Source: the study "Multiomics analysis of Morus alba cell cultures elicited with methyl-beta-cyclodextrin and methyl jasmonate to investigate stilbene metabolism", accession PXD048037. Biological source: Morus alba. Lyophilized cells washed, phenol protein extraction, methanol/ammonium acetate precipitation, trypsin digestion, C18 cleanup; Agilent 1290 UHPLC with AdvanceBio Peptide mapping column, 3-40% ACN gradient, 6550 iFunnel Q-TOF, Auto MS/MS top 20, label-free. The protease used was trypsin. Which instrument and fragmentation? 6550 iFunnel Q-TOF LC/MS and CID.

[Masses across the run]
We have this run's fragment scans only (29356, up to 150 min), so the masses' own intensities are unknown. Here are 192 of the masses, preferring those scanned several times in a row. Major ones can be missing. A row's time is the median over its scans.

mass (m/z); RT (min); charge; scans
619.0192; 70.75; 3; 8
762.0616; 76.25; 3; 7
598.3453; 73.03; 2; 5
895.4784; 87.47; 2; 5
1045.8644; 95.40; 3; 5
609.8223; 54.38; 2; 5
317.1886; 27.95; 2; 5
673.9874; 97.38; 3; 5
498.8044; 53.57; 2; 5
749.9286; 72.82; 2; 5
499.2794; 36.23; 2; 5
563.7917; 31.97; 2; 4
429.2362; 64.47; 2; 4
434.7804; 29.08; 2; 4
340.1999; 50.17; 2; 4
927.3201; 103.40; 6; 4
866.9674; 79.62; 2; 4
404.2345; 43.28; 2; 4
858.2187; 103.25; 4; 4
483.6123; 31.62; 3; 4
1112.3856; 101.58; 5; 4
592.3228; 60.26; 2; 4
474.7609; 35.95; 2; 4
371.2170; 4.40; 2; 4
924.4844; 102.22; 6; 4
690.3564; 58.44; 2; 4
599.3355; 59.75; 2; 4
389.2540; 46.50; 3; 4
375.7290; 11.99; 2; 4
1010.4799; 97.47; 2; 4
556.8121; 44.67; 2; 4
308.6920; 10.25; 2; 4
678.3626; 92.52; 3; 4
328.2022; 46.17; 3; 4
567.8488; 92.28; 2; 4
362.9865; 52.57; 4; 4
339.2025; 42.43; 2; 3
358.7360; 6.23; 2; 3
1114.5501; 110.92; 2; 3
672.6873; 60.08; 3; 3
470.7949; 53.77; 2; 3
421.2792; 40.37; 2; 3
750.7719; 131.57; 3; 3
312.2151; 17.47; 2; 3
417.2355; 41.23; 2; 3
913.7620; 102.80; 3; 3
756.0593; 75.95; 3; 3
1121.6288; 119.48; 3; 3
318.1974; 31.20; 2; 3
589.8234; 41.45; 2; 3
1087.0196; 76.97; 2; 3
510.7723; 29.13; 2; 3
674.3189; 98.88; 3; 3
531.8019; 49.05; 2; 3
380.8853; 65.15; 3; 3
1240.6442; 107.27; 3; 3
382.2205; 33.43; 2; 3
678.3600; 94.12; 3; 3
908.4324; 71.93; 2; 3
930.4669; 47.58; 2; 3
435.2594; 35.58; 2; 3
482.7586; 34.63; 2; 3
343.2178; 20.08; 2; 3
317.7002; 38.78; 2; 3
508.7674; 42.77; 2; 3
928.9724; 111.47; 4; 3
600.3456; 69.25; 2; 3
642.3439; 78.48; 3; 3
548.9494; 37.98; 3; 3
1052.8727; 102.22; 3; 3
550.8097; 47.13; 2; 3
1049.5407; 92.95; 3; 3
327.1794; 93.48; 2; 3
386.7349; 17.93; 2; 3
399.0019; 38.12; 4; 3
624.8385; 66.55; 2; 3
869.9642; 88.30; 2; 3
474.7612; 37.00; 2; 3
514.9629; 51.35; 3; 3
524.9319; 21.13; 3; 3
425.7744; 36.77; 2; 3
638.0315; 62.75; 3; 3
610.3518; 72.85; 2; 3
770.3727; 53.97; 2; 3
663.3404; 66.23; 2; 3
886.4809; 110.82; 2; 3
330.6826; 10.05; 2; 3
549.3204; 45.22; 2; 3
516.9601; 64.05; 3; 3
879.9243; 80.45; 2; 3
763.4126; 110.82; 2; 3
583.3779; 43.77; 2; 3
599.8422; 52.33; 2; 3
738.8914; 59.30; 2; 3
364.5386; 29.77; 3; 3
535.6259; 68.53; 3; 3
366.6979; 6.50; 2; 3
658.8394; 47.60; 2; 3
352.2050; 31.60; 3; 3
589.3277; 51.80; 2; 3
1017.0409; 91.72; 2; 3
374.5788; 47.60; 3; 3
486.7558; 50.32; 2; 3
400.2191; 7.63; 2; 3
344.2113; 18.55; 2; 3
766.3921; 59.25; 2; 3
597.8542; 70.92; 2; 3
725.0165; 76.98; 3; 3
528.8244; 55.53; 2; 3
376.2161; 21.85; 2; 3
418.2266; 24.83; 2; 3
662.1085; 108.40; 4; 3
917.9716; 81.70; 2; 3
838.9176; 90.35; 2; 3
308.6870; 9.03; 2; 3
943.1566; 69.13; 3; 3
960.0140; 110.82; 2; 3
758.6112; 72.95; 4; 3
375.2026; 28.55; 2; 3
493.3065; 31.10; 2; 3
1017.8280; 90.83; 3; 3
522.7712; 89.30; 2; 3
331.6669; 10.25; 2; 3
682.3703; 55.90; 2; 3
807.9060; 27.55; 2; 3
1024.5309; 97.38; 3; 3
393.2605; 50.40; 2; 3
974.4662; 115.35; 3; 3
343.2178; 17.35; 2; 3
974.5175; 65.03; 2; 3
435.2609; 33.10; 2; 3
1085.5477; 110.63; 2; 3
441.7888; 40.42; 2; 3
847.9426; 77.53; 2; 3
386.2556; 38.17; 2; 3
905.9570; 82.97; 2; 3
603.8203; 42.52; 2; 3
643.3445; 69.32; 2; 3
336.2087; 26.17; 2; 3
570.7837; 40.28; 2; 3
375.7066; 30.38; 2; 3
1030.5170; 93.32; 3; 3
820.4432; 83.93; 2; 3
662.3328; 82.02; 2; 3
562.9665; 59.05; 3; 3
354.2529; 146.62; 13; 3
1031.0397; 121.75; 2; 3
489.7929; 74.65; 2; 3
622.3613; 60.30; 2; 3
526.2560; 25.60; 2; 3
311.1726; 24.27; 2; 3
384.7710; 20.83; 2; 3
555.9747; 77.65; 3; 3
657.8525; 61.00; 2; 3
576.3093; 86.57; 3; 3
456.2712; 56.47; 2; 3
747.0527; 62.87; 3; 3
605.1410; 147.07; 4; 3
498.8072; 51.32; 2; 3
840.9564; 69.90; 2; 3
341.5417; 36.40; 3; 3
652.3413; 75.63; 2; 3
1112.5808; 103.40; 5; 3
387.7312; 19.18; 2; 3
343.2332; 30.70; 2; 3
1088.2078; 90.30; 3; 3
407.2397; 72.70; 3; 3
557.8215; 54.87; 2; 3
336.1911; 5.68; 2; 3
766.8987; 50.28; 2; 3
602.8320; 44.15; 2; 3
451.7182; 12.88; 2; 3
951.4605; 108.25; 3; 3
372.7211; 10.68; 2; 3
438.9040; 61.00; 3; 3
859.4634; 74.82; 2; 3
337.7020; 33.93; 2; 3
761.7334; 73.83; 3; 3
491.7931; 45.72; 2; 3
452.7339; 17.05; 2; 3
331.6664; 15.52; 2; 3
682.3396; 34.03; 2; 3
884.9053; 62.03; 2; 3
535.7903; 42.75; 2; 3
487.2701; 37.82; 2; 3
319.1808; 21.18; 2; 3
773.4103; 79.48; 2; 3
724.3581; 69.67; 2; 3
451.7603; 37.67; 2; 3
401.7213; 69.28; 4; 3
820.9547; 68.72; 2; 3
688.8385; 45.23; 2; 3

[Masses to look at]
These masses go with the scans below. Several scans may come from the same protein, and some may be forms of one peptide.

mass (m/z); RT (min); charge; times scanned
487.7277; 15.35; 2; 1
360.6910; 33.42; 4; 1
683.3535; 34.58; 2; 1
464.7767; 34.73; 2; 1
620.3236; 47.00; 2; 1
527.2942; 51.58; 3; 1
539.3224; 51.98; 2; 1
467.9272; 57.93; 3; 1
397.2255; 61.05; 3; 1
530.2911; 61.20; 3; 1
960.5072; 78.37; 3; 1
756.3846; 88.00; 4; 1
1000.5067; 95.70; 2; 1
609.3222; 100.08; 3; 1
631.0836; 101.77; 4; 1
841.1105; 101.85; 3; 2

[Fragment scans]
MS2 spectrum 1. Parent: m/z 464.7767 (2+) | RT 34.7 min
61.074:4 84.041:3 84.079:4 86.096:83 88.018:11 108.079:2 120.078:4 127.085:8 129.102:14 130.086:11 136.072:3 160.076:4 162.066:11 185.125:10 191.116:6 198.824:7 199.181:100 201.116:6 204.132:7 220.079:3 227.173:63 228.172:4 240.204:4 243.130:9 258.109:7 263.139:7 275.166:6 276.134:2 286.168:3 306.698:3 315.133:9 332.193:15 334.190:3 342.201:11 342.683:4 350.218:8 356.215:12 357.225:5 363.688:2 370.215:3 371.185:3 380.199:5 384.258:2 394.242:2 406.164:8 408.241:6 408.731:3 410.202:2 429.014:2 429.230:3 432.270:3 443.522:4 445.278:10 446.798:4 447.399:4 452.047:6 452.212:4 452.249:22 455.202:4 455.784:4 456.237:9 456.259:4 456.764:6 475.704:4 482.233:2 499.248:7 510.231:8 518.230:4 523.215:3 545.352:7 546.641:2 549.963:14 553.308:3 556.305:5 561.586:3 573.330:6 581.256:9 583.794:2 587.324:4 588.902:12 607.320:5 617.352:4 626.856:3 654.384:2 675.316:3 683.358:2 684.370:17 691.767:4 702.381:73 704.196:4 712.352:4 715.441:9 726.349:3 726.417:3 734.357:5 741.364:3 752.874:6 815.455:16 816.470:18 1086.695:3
Possible peptides: {"LLEQLGAGK": 0.99}
Peak annotations:
204.132 → y2
332.193 → y4
445.278 → y5
573.330 → y6
702.381 → y7
815.455 → y8
408.241 → y8++
227.173 → b2
356.215 → b3
654.384 → b6
129.102 → y1-H2O
130.086 → y1-NH3
556.305 → y6-NH3
684.370 → y7-H2O
342.683 → y7-H2O++
199.181 → a2
456.259 → p-NH3++
258.109 → int EQ
86.096 → imm(L/I)

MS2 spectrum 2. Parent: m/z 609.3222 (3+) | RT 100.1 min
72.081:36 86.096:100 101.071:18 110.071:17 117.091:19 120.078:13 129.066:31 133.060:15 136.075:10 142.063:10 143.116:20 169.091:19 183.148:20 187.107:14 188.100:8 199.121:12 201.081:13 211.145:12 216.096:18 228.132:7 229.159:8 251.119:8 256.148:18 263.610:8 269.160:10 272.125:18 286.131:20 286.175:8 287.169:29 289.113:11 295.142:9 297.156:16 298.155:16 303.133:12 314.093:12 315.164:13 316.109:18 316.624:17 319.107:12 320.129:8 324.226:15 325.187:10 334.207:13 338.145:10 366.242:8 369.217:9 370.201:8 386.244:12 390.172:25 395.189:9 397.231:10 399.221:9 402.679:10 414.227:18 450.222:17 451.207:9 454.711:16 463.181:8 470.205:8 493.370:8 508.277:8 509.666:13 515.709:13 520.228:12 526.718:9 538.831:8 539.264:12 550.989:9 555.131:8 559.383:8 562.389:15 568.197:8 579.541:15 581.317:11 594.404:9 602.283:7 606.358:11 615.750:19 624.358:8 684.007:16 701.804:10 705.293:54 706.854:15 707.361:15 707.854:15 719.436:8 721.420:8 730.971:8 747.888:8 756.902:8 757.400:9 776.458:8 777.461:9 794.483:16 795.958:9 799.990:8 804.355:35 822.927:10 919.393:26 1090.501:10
Possible peptides: {"GASVVPLLGIDVWEHAY": 0.99}
Peak annotations:
390.172 → y3
705.293 → y5
804.355 → y6
402.679 → y6++
919.393 → y7
706.854 → y12++
129.066 → b2
216.096 → b3
315.164 → b4
414.227 → b5
624.358 → b7
794.483 → b9
822.927 → b16++
297.156 → b4-H2O
606.358 → b7-H2O
719.436 → b8-H2O
776.458 → b9-H2O
101.071 → a2
188.100 → a3
287.169 → a4
286.175 → int SVV
324.226 → int PLL
338.145 → int EHA
399.221 → int LGID
72.081 → imm(V)
86.096 → imm(L/I)
110.071 → imm(H)
136.075 → imm(Y)
707.361 → y12++ isotope

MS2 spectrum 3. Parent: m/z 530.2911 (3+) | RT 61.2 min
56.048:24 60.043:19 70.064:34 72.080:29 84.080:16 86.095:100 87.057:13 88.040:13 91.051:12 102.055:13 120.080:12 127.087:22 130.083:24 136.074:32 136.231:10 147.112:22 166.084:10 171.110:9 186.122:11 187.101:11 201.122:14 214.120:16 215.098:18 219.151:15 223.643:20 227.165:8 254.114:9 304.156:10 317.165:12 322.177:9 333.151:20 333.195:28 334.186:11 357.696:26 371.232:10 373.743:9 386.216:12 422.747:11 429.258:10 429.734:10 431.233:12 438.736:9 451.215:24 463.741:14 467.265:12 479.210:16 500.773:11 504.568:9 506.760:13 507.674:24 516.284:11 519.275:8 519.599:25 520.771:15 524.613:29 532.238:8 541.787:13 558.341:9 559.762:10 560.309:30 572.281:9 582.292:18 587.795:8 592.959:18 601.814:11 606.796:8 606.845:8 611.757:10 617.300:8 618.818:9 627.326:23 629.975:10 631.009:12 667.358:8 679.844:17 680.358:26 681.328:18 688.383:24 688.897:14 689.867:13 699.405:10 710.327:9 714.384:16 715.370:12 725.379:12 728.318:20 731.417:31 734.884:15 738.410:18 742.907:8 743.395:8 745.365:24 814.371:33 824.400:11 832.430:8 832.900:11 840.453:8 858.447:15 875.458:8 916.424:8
Possible peptides: {"NVRPDYLK[Carbamyl]NIWK": 0.90}
Peak annotations:
147.112 → y1
333.195 → y2
223.643 → y3++
560.309 → y4
731.417 → y5
422.747 → y6++
688.383 → y10++
214.120 → b2
467.265 → b4
582.292 → b5
745.365 → b6
858.447 → b7
429.734 → b7++
714.384 → y5-NH3
357.696 → y5-NH3++
601.814 → y9-NH3++
840.453 → b7-H2O
506.760 → b8-NH3++
87.057 → a1
186.122 → a2
524.613 → p-NH3+++
70.064 → imm(P)
72.080 → imm(V)
84.080 → imm(K-NH3)
86.095 → imm(L/I)
88.040 → imm(D)
136.074 → imm(Y)

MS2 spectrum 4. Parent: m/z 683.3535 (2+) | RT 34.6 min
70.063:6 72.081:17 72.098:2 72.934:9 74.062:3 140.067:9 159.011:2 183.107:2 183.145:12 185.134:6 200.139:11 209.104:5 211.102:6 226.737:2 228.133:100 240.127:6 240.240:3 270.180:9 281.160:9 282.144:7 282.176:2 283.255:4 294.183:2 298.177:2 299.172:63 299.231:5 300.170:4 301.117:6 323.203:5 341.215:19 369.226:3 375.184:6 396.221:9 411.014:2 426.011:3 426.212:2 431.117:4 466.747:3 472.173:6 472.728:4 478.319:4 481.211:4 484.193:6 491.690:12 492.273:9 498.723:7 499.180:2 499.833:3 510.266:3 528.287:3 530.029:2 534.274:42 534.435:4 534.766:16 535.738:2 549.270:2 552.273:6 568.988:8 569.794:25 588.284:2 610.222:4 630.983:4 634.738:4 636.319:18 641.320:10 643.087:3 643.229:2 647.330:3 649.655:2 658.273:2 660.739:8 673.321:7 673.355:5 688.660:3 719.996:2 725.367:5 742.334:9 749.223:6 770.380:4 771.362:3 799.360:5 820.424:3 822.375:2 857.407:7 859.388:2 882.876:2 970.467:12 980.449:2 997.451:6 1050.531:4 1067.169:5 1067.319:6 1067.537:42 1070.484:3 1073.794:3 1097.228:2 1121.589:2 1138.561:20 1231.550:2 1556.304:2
Possible peptides: {"NLAPISEGGGEPPK": 0.99}
Peak annotations:
341.215 → y3
641.320 → y7
770.380 → y8
857.407 → y9
970.467 → y10
1067.537 → y11
534.274 → y11++
1138.561 → y12
569.794 → y12++
228.133 → b2
299.172 → b3
396.221 → b4
510.266 → y5-NH3
281.160 → b3-H2O
282.144 → b3-NH3
492.273 → b5-NH3
200.139 → a2
298.177 → int PIS
70.063 → imm(P)

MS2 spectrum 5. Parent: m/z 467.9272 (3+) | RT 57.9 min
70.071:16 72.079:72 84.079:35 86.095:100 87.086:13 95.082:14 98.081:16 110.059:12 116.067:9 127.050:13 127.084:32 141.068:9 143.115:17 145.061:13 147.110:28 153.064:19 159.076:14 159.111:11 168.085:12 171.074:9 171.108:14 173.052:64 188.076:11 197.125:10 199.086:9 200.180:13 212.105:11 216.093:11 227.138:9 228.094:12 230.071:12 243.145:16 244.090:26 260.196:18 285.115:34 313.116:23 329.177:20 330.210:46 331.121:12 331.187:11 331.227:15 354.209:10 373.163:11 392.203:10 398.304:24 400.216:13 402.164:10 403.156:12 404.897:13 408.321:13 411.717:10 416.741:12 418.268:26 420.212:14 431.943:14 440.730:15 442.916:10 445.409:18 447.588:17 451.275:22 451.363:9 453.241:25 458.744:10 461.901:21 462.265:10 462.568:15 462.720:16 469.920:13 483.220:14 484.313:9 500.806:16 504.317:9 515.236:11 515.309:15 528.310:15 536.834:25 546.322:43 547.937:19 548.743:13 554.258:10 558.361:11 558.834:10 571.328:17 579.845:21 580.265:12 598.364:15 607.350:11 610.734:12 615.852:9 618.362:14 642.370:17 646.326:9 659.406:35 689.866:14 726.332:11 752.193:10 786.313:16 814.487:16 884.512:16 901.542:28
Possible peptides: {"GDASAVAK[Carbamyl]LQSAIK": 0.90}
Peak annotations:
260.196 → y2
418.268 → y4
546.322 → y5
659.406 → y6
330.210 → y6++
901.542 → y8
451.275 → y8++
500.806 → y9++
579.845 → y11++
173.052 → b2
244.090 → b3
331.121 → b4
402.164 → b5
528.310 → y5-H2O
642.370 → y6-NH3
884.512 → y8-NH3
571.328 → y11-NH3++
313.116 → b4-H2O
483.220 → b6-H2O
554.258 → b7-H2O
726.332 → b8-NH3
420.212 → b9-NH3++
145.061 → a2
400.216 → int LQSA
72.079 → imm(V)
84.079 → imm(K-NH3)
86.095 → imm(L/I)

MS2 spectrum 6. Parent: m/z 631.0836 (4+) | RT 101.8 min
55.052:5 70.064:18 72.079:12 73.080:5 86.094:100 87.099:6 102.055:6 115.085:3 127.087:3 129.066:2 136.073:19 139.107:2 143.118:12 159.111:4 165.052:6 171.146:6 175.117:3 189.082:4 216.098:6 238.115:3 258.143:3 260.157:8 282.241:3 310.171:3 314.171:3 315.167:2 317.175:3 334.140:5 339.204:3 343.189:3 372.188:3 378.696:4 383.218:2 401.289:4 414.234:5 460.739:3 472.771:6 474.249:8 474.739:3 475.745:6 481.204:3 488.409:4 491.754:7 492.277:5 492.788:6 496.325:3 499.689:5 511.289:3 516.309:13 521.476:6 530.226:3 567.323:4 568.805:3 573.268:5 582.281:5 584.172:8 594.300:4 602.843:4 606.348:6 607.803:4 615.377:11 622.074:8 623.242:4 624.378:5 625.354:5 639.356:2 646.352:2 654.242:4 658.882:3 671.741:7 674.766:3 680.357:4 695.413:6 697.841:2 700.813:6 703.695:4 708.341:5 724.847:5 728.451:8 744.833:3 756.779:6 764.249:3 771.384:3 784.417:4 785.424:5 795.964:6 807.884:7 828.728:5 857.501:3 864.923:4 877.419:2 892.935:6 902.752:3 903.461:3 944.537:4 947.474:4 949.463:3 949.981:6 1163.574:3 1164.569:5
Compared with scan 2, this peptide measures about 695.36 Da heavier. The peaks in common include that scan's b2, b3, b4 and b5.
Possible peptides: {"GASVVPLLGIDVWEHAYYLQYK": 0.98}
Peak annotations:
310.171 → y2
474.739 → y7++
607.803 → y9++
807.884 → y12++
892.935 → y14++
949.463 → y15++
129.066 → b2
216.098 → b3
315.167 → b4
414.234 → b5
511.289 → b6
624.378 → b7
258.143 → int ASV
530.226 → int DVWE
70.064 → imm(P)
72.079 → imm(V)
86.094 → imm(L/I)
102.055 → imm(E)
136.073 → imm(Y)
87.099 → imm(L/I) isotope

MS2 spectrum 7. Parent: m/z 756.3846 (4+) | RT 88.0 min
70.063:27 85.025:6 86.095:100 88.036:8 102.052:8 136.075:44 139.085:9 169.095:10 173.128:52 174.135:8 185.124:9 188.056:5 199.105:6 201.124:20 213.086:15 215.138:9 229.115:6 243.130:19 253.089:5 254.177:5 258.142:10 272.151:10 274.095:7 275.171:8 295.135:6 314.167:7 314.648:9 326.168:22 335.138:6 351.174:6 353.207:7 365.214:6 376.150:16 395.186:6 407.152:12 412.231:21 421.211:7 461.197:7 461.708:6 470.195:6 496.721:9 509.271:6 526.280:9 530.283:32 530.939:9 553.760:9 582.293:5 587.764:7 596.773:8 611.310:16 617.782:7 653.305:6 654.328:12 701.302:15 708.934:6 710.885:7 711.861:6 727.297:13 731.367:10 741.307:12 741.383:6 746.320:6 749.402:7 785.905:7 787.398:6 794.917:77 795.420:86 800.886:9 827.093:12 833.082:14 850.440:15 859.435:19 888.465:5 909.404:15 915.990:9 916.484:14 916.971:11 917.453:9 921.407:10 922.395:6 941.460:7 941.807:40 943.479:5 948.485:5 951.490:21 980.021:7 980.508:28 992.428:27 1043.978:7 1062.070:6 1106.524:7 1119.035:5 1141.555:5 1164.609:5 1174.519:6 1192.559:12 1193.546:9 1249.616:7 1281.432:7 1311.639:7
Possible peptides: {"SLPDLPYDYGALEPAISGEIMQLHHQK": 0.99}
Peak annotations:
275.171 → y2
412.231 → y3
582.293 → y9++
654.328 → y11++
710.885 → y12++
794.917 → y14++
530.283 → y14+++
859.435 → y15++
915.990 → y16++
951.490 → y17++
980.021 → y18++
1119.035 → y20++
833.082 → y22+++
941.460 → y25+++
201.124 → b2
526.280 → b5
1192.559 → b11
258.142 → y2-NH3
509.271 → y8-NH3++
785.905 → y14-H2O++
850.440 → y15-H2O++
395.186 → b4-H2O
1174.519 → b11-H2O
173.128 → a2
213.086 → int PD
376.150 → int PYD
70.063 → imm(P)
86.095 → imm(L/I)
136.075 → imm(Y)
795.420 → y14++ isotope
916.484 → y16++ isotope

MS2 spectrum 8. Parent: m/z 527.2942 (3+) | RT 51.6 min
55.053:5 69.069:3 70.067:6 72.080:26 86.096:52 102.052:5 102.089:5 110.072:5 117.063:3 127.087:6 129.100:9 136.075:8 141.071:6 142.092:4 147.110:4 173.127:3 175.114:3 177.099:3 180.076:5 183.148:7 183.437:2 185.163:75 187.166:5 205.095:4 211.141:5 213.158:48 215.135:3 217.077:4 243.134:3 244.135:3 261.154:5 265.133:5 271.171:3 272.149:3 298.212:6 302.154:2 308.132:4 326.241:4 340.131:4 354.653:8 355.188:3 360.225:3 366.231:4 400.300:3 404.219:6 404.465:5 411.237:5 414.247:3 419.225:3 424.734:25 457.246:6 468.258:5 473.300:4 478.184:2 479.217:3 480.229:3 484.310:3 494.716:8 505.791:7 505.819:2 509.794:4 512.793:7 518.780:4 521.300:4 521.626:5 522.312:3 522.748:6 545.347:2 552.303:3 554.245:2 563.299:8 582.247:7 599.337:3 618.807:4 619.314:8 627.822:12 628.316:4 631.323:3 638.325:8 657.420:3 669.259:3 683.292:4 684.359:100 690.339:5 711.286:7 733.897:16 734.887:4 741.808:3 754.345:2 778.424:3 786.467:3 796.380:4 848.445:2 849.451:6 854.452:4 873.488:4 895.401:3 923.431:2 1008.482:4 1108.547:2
Possible peptides: {"LVIEDHSELAIVNK": 0.99}
Peak annotations:
147.110 → y1
261.154 → y2
360.225 → y3
473.300 → y4
657.420 → y6
786.467 → y7
873.488 → y8
505.791 → y9++
563.299 → y10++
627.822 → y11++
684.359 → y12++
733.897 → y13++
213.158 → b2
326.241 → b3
923.431 → b8
1108.547 → y10-NH3
618.807 → y11-H2O++
619.314 → y11-NH3++
552.303 → b5-H2O
185.163 → a2
521.300 → p-H2O+++
521.626 → p-NH3+++
243.134 → int IE
298.212 → int LAI
72.080 → imm(V)
86.096 → imm(L/I)
110.072 → imm(H)

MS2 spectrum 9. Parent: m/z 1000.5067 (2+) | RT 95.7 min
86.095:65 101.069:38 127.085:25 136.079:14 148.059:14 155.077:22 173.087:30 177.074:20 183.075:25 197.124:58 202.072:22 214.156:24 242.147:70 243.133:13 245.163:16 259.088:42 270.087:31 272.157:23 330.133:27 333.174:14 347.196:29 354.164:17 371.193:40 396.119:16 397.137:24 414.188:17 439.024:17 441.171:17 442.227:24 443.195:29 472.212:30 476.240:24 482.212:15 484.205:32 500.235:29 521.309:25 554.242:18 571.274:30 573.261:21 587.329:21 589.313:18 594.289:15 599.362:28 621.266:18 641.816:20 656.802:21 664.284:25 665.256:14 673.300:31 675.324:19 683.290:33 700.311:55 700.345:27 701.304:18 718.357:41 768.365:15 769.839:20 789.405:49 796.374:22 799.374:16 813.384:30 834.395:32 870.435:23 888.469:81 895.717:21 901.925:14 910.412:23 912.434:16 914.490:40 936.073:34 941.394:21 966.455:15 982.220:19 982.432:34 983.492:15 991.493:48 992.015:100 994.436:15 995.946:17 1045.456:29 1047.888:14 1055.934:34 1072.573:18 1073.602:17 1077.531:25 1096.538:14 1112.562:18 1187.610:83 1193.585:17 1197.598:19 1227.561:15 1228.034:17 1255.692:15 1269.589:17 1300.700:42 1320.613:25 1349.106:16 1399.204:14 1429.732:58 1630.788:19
Possible peptides: {"QLEEAEIDAIVAEIEAEK": 0.99}
Peak annotations:
347.196 → y3
476.240 → y4
589.313 → y5
718.357 → y6
789.405 → y7
888.469 → y8
1072.573 → y10
1187.610 → y11
1300.700 → y12
1429.732 → y13
242.147 → b2
371.193 → b3
500.235 → b4
571.274 → b5
700.311 → b6
813.384 → b7
1112.562 → b10
700.345 → y6-H2O
354.164 → b3-NH3
554.242 → b5-NH3
683.290 → b6-NH3
796.374 → b7-NH3
910.412 → b8-H2O
982.432 → b9-NH3
1193.585 → b11-H2O
101.069 → a1
214.156 → a2
991.493 → p-H2O++
243.133 → int LE
86.095 → imm(L/I)

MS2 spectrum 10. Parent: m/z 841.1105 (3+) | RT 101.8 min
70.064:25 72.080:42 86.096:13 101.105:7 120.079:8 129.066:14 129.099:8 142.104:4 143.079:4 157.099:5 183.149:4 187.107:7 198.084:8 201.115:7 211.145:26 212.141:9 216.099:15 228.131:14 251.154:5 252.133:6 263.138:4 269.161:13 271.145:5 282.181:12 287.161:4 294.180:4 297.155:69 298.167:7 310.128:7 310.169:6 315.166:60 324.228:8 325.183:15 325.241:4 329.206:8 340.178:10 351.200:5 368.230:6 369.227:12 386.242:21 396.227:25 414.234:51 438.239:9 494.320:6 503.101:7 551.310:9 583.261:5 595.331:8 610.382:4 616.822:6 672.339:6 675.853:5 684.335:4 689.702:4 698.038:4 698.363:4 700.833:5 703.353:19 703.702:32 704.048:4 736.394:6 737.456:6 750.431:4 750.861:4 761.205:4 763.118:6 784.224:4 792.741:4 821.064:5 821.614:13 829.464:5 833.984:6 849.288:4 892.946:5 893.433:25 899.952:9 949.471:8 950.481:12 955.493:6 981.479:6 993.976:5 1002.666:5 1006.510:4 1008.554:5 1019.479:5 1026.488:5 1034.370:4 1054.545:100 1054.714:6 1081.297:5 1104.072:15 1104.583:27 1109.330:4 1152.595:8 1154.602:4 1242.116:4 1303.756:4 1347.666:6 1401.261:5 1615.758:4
Same neutral mass as scan 6, at another charge and at about the same time. Shared peaks include scan 6's b2, b3, b4, b5, y14++ and y15++.
Possible peptides: {"GASVVPLLGIDVWEHAYYLQYK": 0.90}
Peak annotations:
438.239 → y3
551.310 → y4
700.833 → y10++
892.946 → y14++
949.471 → y15++
1054.545 → y17++
1104.072 → y18++
129.066 → b2
216.099 → b3
315.166 → b4
414.234 → b5
737.456 → b8
198.084 → b3-H2O
297.155 → b4-H2O
396.227 → b5-H2O
386.242 → a5
183.149 → int PL-CO
187.107 → int SV
211.145 → int PL
324.228 → int PLL
70.064 → imm(P)
72.080 → imm(V)
86.096 → imm(L/I)
1104.583 → y18++ isotope

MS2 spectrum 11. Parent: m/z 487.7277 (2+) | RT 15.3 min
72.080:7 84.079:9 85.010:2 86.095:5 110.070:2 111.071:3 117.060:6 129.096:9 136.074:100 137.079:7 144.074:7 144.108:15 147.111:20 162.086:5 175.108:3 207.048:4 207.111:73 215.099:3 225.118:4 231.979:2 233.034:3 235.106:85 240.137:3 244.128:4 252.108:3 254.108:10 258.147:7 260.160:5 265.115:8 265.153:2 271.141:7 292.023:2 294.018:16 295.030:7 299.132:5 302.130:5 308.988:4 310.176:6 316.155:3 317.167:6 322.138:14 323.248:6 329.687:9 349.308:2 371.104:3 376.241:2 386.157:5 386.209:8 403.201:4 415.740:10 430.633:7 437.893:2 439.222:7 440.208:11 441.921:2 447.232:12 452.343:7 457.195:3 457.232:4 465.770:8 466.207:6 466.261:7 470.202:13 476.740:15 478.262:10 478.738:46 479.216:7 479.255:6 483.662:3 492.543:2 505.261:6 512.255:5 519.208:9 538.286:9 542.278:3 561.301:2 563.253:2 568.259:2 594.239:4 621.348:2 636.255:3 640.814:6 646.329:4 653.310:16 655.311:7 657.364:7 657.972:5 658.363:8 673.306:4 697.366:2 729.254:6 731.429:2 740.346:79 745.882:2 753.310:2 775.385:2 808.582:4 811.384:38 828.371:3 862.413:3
Possible peptides: {"YASDVYEK": 0.99}
Peak annotations:
147.111 → y1
439.222 → y3
538.286 → y4
653.310 → y5
740.346 → y6
811.384 → y7
235.106 → b2
322.138 → b3
258.147 → y2-H2O
207.111 → a2
479.216 → p-NH3++
72.080 → imm(V)
136.074 → imm(Y)
137.079 → imm(Y) isotope

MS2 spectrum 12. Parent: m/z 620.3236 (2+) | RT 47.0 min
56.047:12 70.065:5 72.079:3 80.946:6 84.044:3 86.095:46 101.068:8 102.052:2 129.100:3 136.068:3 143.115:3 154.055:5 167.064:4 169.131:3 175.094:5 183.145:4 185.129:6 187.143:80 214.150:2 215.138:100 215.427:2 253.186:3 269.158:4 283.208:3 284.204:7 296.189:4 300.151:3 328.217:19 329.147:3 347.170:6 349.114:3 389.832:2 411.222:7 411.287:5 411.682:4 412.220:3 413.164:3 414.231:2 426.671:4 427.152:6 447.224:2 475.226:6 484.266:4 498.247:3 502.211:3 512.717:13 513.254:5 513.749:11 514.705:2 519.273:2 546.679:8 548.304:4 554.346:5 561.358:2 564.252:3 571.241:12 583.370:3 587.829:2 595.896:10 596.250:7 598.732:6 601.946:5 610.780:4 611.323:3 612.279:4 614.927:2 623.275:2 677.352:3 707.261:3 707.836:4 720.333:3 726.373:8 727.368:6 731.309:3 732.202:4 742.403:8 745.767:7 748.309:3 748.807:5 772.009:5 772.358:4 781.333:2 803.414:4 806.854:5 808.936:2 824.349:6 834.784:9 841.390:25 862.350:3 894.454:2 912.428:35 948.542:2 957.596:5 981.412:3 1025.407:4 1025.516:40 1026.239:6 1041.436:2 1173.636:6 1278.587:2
Possible peptides: no confident match

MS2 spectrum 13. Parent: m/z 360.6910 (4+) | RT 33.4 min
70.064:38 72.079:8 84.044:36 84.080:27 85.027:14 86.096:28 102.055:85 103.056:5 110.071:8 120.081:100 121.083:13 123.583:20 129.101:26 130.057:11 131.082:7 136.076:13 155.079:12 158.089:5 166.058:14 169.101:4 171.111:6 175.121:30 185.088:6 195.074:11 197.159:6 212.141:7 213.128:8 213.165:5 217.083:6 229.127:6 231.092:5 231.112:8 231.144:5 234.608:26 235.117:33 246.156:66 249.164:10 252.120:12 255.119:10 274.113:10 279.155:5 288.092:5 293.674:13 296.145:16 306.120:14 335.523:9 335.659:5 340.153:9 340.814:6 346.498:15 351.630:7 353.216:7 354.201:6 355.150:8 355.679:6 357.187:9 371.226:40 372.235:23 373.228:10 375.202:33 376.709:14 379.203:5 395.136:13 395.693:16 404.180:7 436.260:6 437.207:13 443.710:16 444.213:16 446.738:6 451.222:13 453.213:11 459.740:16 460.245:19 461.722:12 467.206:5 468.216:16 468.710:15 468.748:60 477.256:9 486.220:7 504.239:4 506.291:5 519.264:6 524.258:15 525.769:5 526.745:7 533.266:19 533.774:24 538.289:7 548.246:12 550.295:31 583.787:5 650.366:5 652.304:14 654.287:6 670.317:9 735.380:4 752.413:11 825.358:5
Possible peptides: {"KIEFPHPSEEAR": 0.90}
Peak annotations:
175.121 → y1
246.156 → y2
123.583 → y2++
375.202 → y3
504.239 → y4
296.145 → y5++
461.722 → y8++
371.226 → b3
752.413 → b6
376.709 → b6++
468.748 → b8++
533.266 → b9++
229.127 → y2-NH3
357.187 → y3-H2O
670.317 → y6-H2O
335.659 → y6-H2O++
453.213 → y8-NH3++
526.745 → y9-NH3++
353.216 → b3-H2O
354.201 → b3-NH3
735.380 → b6-NH3
459.740 → b8-H2O++
460.245 → b8-NH3++
524.258 → b9-H2O++
217.083 → int SE
548.246 → int PHPSE
70.064 → imm(P)
84.044 → imm(E-H2O)
84.080 → imm(K-NH3)
86.096 → imm(L/I)
102.055 → imm(E)
110.071 → imm(H)
120.081 → imm(F)
121.083 → imm(F) isotope

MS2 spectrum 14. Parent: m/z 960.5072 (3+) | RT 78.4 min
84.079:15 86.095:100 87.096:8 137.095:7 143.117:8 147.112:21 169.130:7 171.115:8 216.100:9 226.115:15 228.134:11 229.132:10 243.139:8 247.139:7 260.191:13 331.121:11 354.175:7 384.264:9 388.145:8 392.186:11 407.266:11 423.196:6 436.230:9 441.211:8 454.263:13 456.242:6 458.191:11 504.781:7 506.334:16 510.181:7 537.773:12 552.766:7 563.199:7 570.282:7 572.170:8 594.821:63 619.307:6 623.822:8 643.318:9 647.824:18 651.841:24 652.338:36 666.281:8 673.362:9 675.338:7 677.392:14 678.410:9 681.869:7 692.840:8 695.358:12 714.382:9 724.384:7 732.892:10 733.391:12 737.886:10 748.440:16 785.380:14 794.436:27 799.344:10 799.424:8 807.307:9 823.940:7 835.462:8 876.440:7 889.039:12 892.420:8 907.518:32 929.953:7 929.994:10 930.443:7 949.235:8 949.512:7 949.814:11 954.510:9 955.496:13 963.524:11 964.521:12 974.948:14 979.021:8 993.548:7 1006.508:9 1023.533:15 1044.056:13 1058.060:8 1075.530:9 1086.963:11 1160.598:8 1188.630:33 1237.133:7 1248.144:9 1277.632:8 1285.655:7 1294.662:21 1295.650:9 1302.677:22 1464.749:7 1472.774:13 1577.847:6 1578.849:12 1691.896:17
Possible peptides: {"VPPQTSAIITNDGIGINPQQSAGNVFLK": 0.90}
Peak annotations:
147.112 → y1
407.266 → y3
506.334 → y4
677.392 → y6
748.440 → y7
835.462 → y8
963.524 → y9
1188.630 → y11
594.821 → y11++
1302.677 → y12
651.841 → y12++
1472.774 → y14
794.436 → b8
907.518 → b9
1294.662 → b13
1464.749 → b15
1577.847 → b16
1691.896 → b17
537.773 → y10-NH3++
1285.655 → y12-NH3
643.318 → y12-NH3++
1277.632 → b13-NH3
954.510 → p-H2O+++
228.134 → int IN
331.121 → int TND
354.175 → int PQQ
388.145 → int TNDG
441.211 → int PQQS
84.079 → imm(K-NH3)
86.095 → imm(L/I)
652.338 → y12++ isotope
964.521 → y9 isotope

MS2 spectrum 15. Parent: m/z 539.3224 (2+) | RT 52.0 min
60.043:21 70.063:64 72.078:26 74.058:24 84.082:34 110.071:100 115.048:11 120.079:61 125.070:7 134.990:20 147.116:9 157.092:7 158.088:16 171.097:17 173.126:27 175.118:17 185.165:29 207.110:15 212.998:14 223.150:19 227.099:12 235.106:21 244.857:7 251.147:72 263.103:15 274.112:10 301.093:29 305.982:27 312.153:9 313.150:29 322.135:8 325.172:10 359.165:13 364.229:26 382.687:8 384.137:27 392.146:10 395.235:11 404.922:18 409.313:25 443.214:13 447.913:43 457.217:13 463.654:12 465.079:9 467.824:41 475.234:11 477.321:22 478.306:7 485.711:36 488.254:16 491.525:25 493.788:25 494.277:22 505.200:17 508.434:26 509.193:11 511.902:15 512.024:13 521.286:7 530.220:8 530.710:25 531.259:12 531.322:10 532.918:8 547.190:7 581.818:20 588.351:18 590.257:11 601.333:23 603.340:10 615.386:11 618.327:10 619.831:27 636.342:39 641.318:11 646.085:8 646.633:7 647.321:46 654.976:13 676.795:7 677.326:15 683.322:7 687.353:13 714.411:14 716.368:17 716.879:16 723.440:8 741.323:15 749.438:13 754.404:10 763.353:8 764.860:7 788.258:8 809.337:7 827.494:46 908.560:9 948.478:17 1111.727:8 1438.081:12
Possible peptides: {"HLLLPITDR": 0.45}
Peak annotations:
175.118 → y1
601.333 → y5
714.411 → y6
827.494 → y7
251.147 → b2
364.229 → b3
477.321 → b4
70.063 → imm(P)
110.071 → imm(H)

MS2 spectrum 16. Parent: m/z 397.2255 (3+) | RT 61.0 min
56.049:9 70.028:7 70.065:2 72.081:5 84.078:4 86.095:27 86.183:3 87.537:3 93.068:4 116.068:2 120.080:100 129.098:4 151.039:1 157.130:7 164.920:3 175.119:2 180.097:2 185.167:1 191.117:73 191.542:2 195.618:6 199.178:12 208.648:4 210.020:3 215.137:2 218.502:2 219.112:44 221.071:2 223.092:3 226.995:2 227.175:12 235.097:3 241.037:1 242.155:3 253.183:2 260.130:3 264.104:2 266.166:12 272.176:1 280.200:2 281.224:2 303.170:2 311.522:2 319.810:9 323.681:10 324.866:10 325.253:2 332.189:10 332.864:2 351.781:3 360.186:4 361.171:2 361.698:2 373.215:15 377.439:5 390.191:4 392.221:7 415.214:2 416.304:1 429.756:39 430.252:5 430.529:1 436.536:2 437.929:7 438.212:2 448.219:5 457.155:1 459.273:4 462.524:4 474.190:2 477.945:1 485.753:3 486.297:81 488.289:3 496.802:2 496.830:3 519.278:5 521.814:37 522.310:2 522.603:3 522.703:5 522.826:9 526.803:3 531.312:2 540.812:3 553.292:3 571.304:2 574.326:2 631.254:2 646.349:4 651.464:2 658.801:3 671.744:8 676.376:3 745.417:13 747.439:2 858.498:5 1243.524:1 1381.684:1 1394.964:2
Possible peptides: {"M[Oxidation]ALIVDDRLK": 0.50, "M[Oxidation]ALVIDDRLK": 0.25}
Peak annotations (first sequence):
416.304 → y3
266.166 → y4++
646.349 → y5
323.681 → y5++
745.417 → y6
373.215 → y6++
858.498 → y7
429.756 → y7++
486.297 → y8++
521.814 → y9++
72.081 → imm(V)
86.095 → imm(L/I)

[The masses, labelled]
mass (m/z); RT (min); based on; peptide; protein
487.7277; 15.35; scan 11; YASDVYEK; Superoxide dismutase (W9RUJ9)
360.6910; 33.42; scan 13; KIEFPHPSEEAR; 26S protease regulatory subunit 6A-A-like protein (W9RKL9)
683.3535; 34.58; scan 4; NLAPISEGGGEPPK; Superoxide dismutase (W9RUJ9)
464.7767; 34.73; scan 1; LLEQLGAGK; UspA domain-containing protein (W9SCL4)
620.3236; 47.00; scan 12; no label; -
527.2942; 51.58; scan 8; LVIEDHSELAIVNK; CBM20 domain-containing protein (W9S2V9)
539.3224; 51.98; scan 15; HLLLPITDR (only a guess); UspA domain-containing protein (W9SCL4), if the peptide is right
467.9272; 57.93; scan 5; GDASAVAK[Carbamyl]LQSAIK; Superoxide dismutase (W9RUJ9)
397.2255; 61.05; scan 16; M[Oxidation]ALIVDDRLK (only a guess); -
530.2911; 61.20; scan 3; NVRPDYLK[Carbamyl]NIWK; Superoxide dismutase (W9RUJ9)
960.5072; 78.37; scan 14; VPPQTSAIITNDGIGINPQQSAGNVFLK; Ubiquitin-fold modifier 1 (W9R9V6)
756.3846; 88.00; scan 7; SLPDLPYDYGALEPAISGEIMQLHHQK; Superoxide dismutase (W9RUJ9)
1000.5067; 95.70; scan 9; QLEEAEIDAIVAEIEAEK; Proteasome subunit alpha type (W9SKJ6)
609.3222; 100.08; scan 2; GASVVPLLGIDVWEHAY; Superoxide dismutase (W9RUJ9)
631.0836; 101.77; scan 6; GASVVPLLGIDVWEHAYYLQYK; Superoxide dismutase (W9RUJ9)
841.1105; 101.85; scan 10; GASVVPLLGIDVWEHAYYLQYK; Superoxide dismutase (W9RUJ9)

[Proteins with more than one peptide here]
- Scans 2, 3, 4, 5, 6, 7, 10 and 11: 7 peptides of Superoxide dismutase (L484_011225, W9RUJ9, Morus notabilis). These scans cover residues 31-57, 80-93, 108-121, 181-214 and 220-227 of its 232 residues.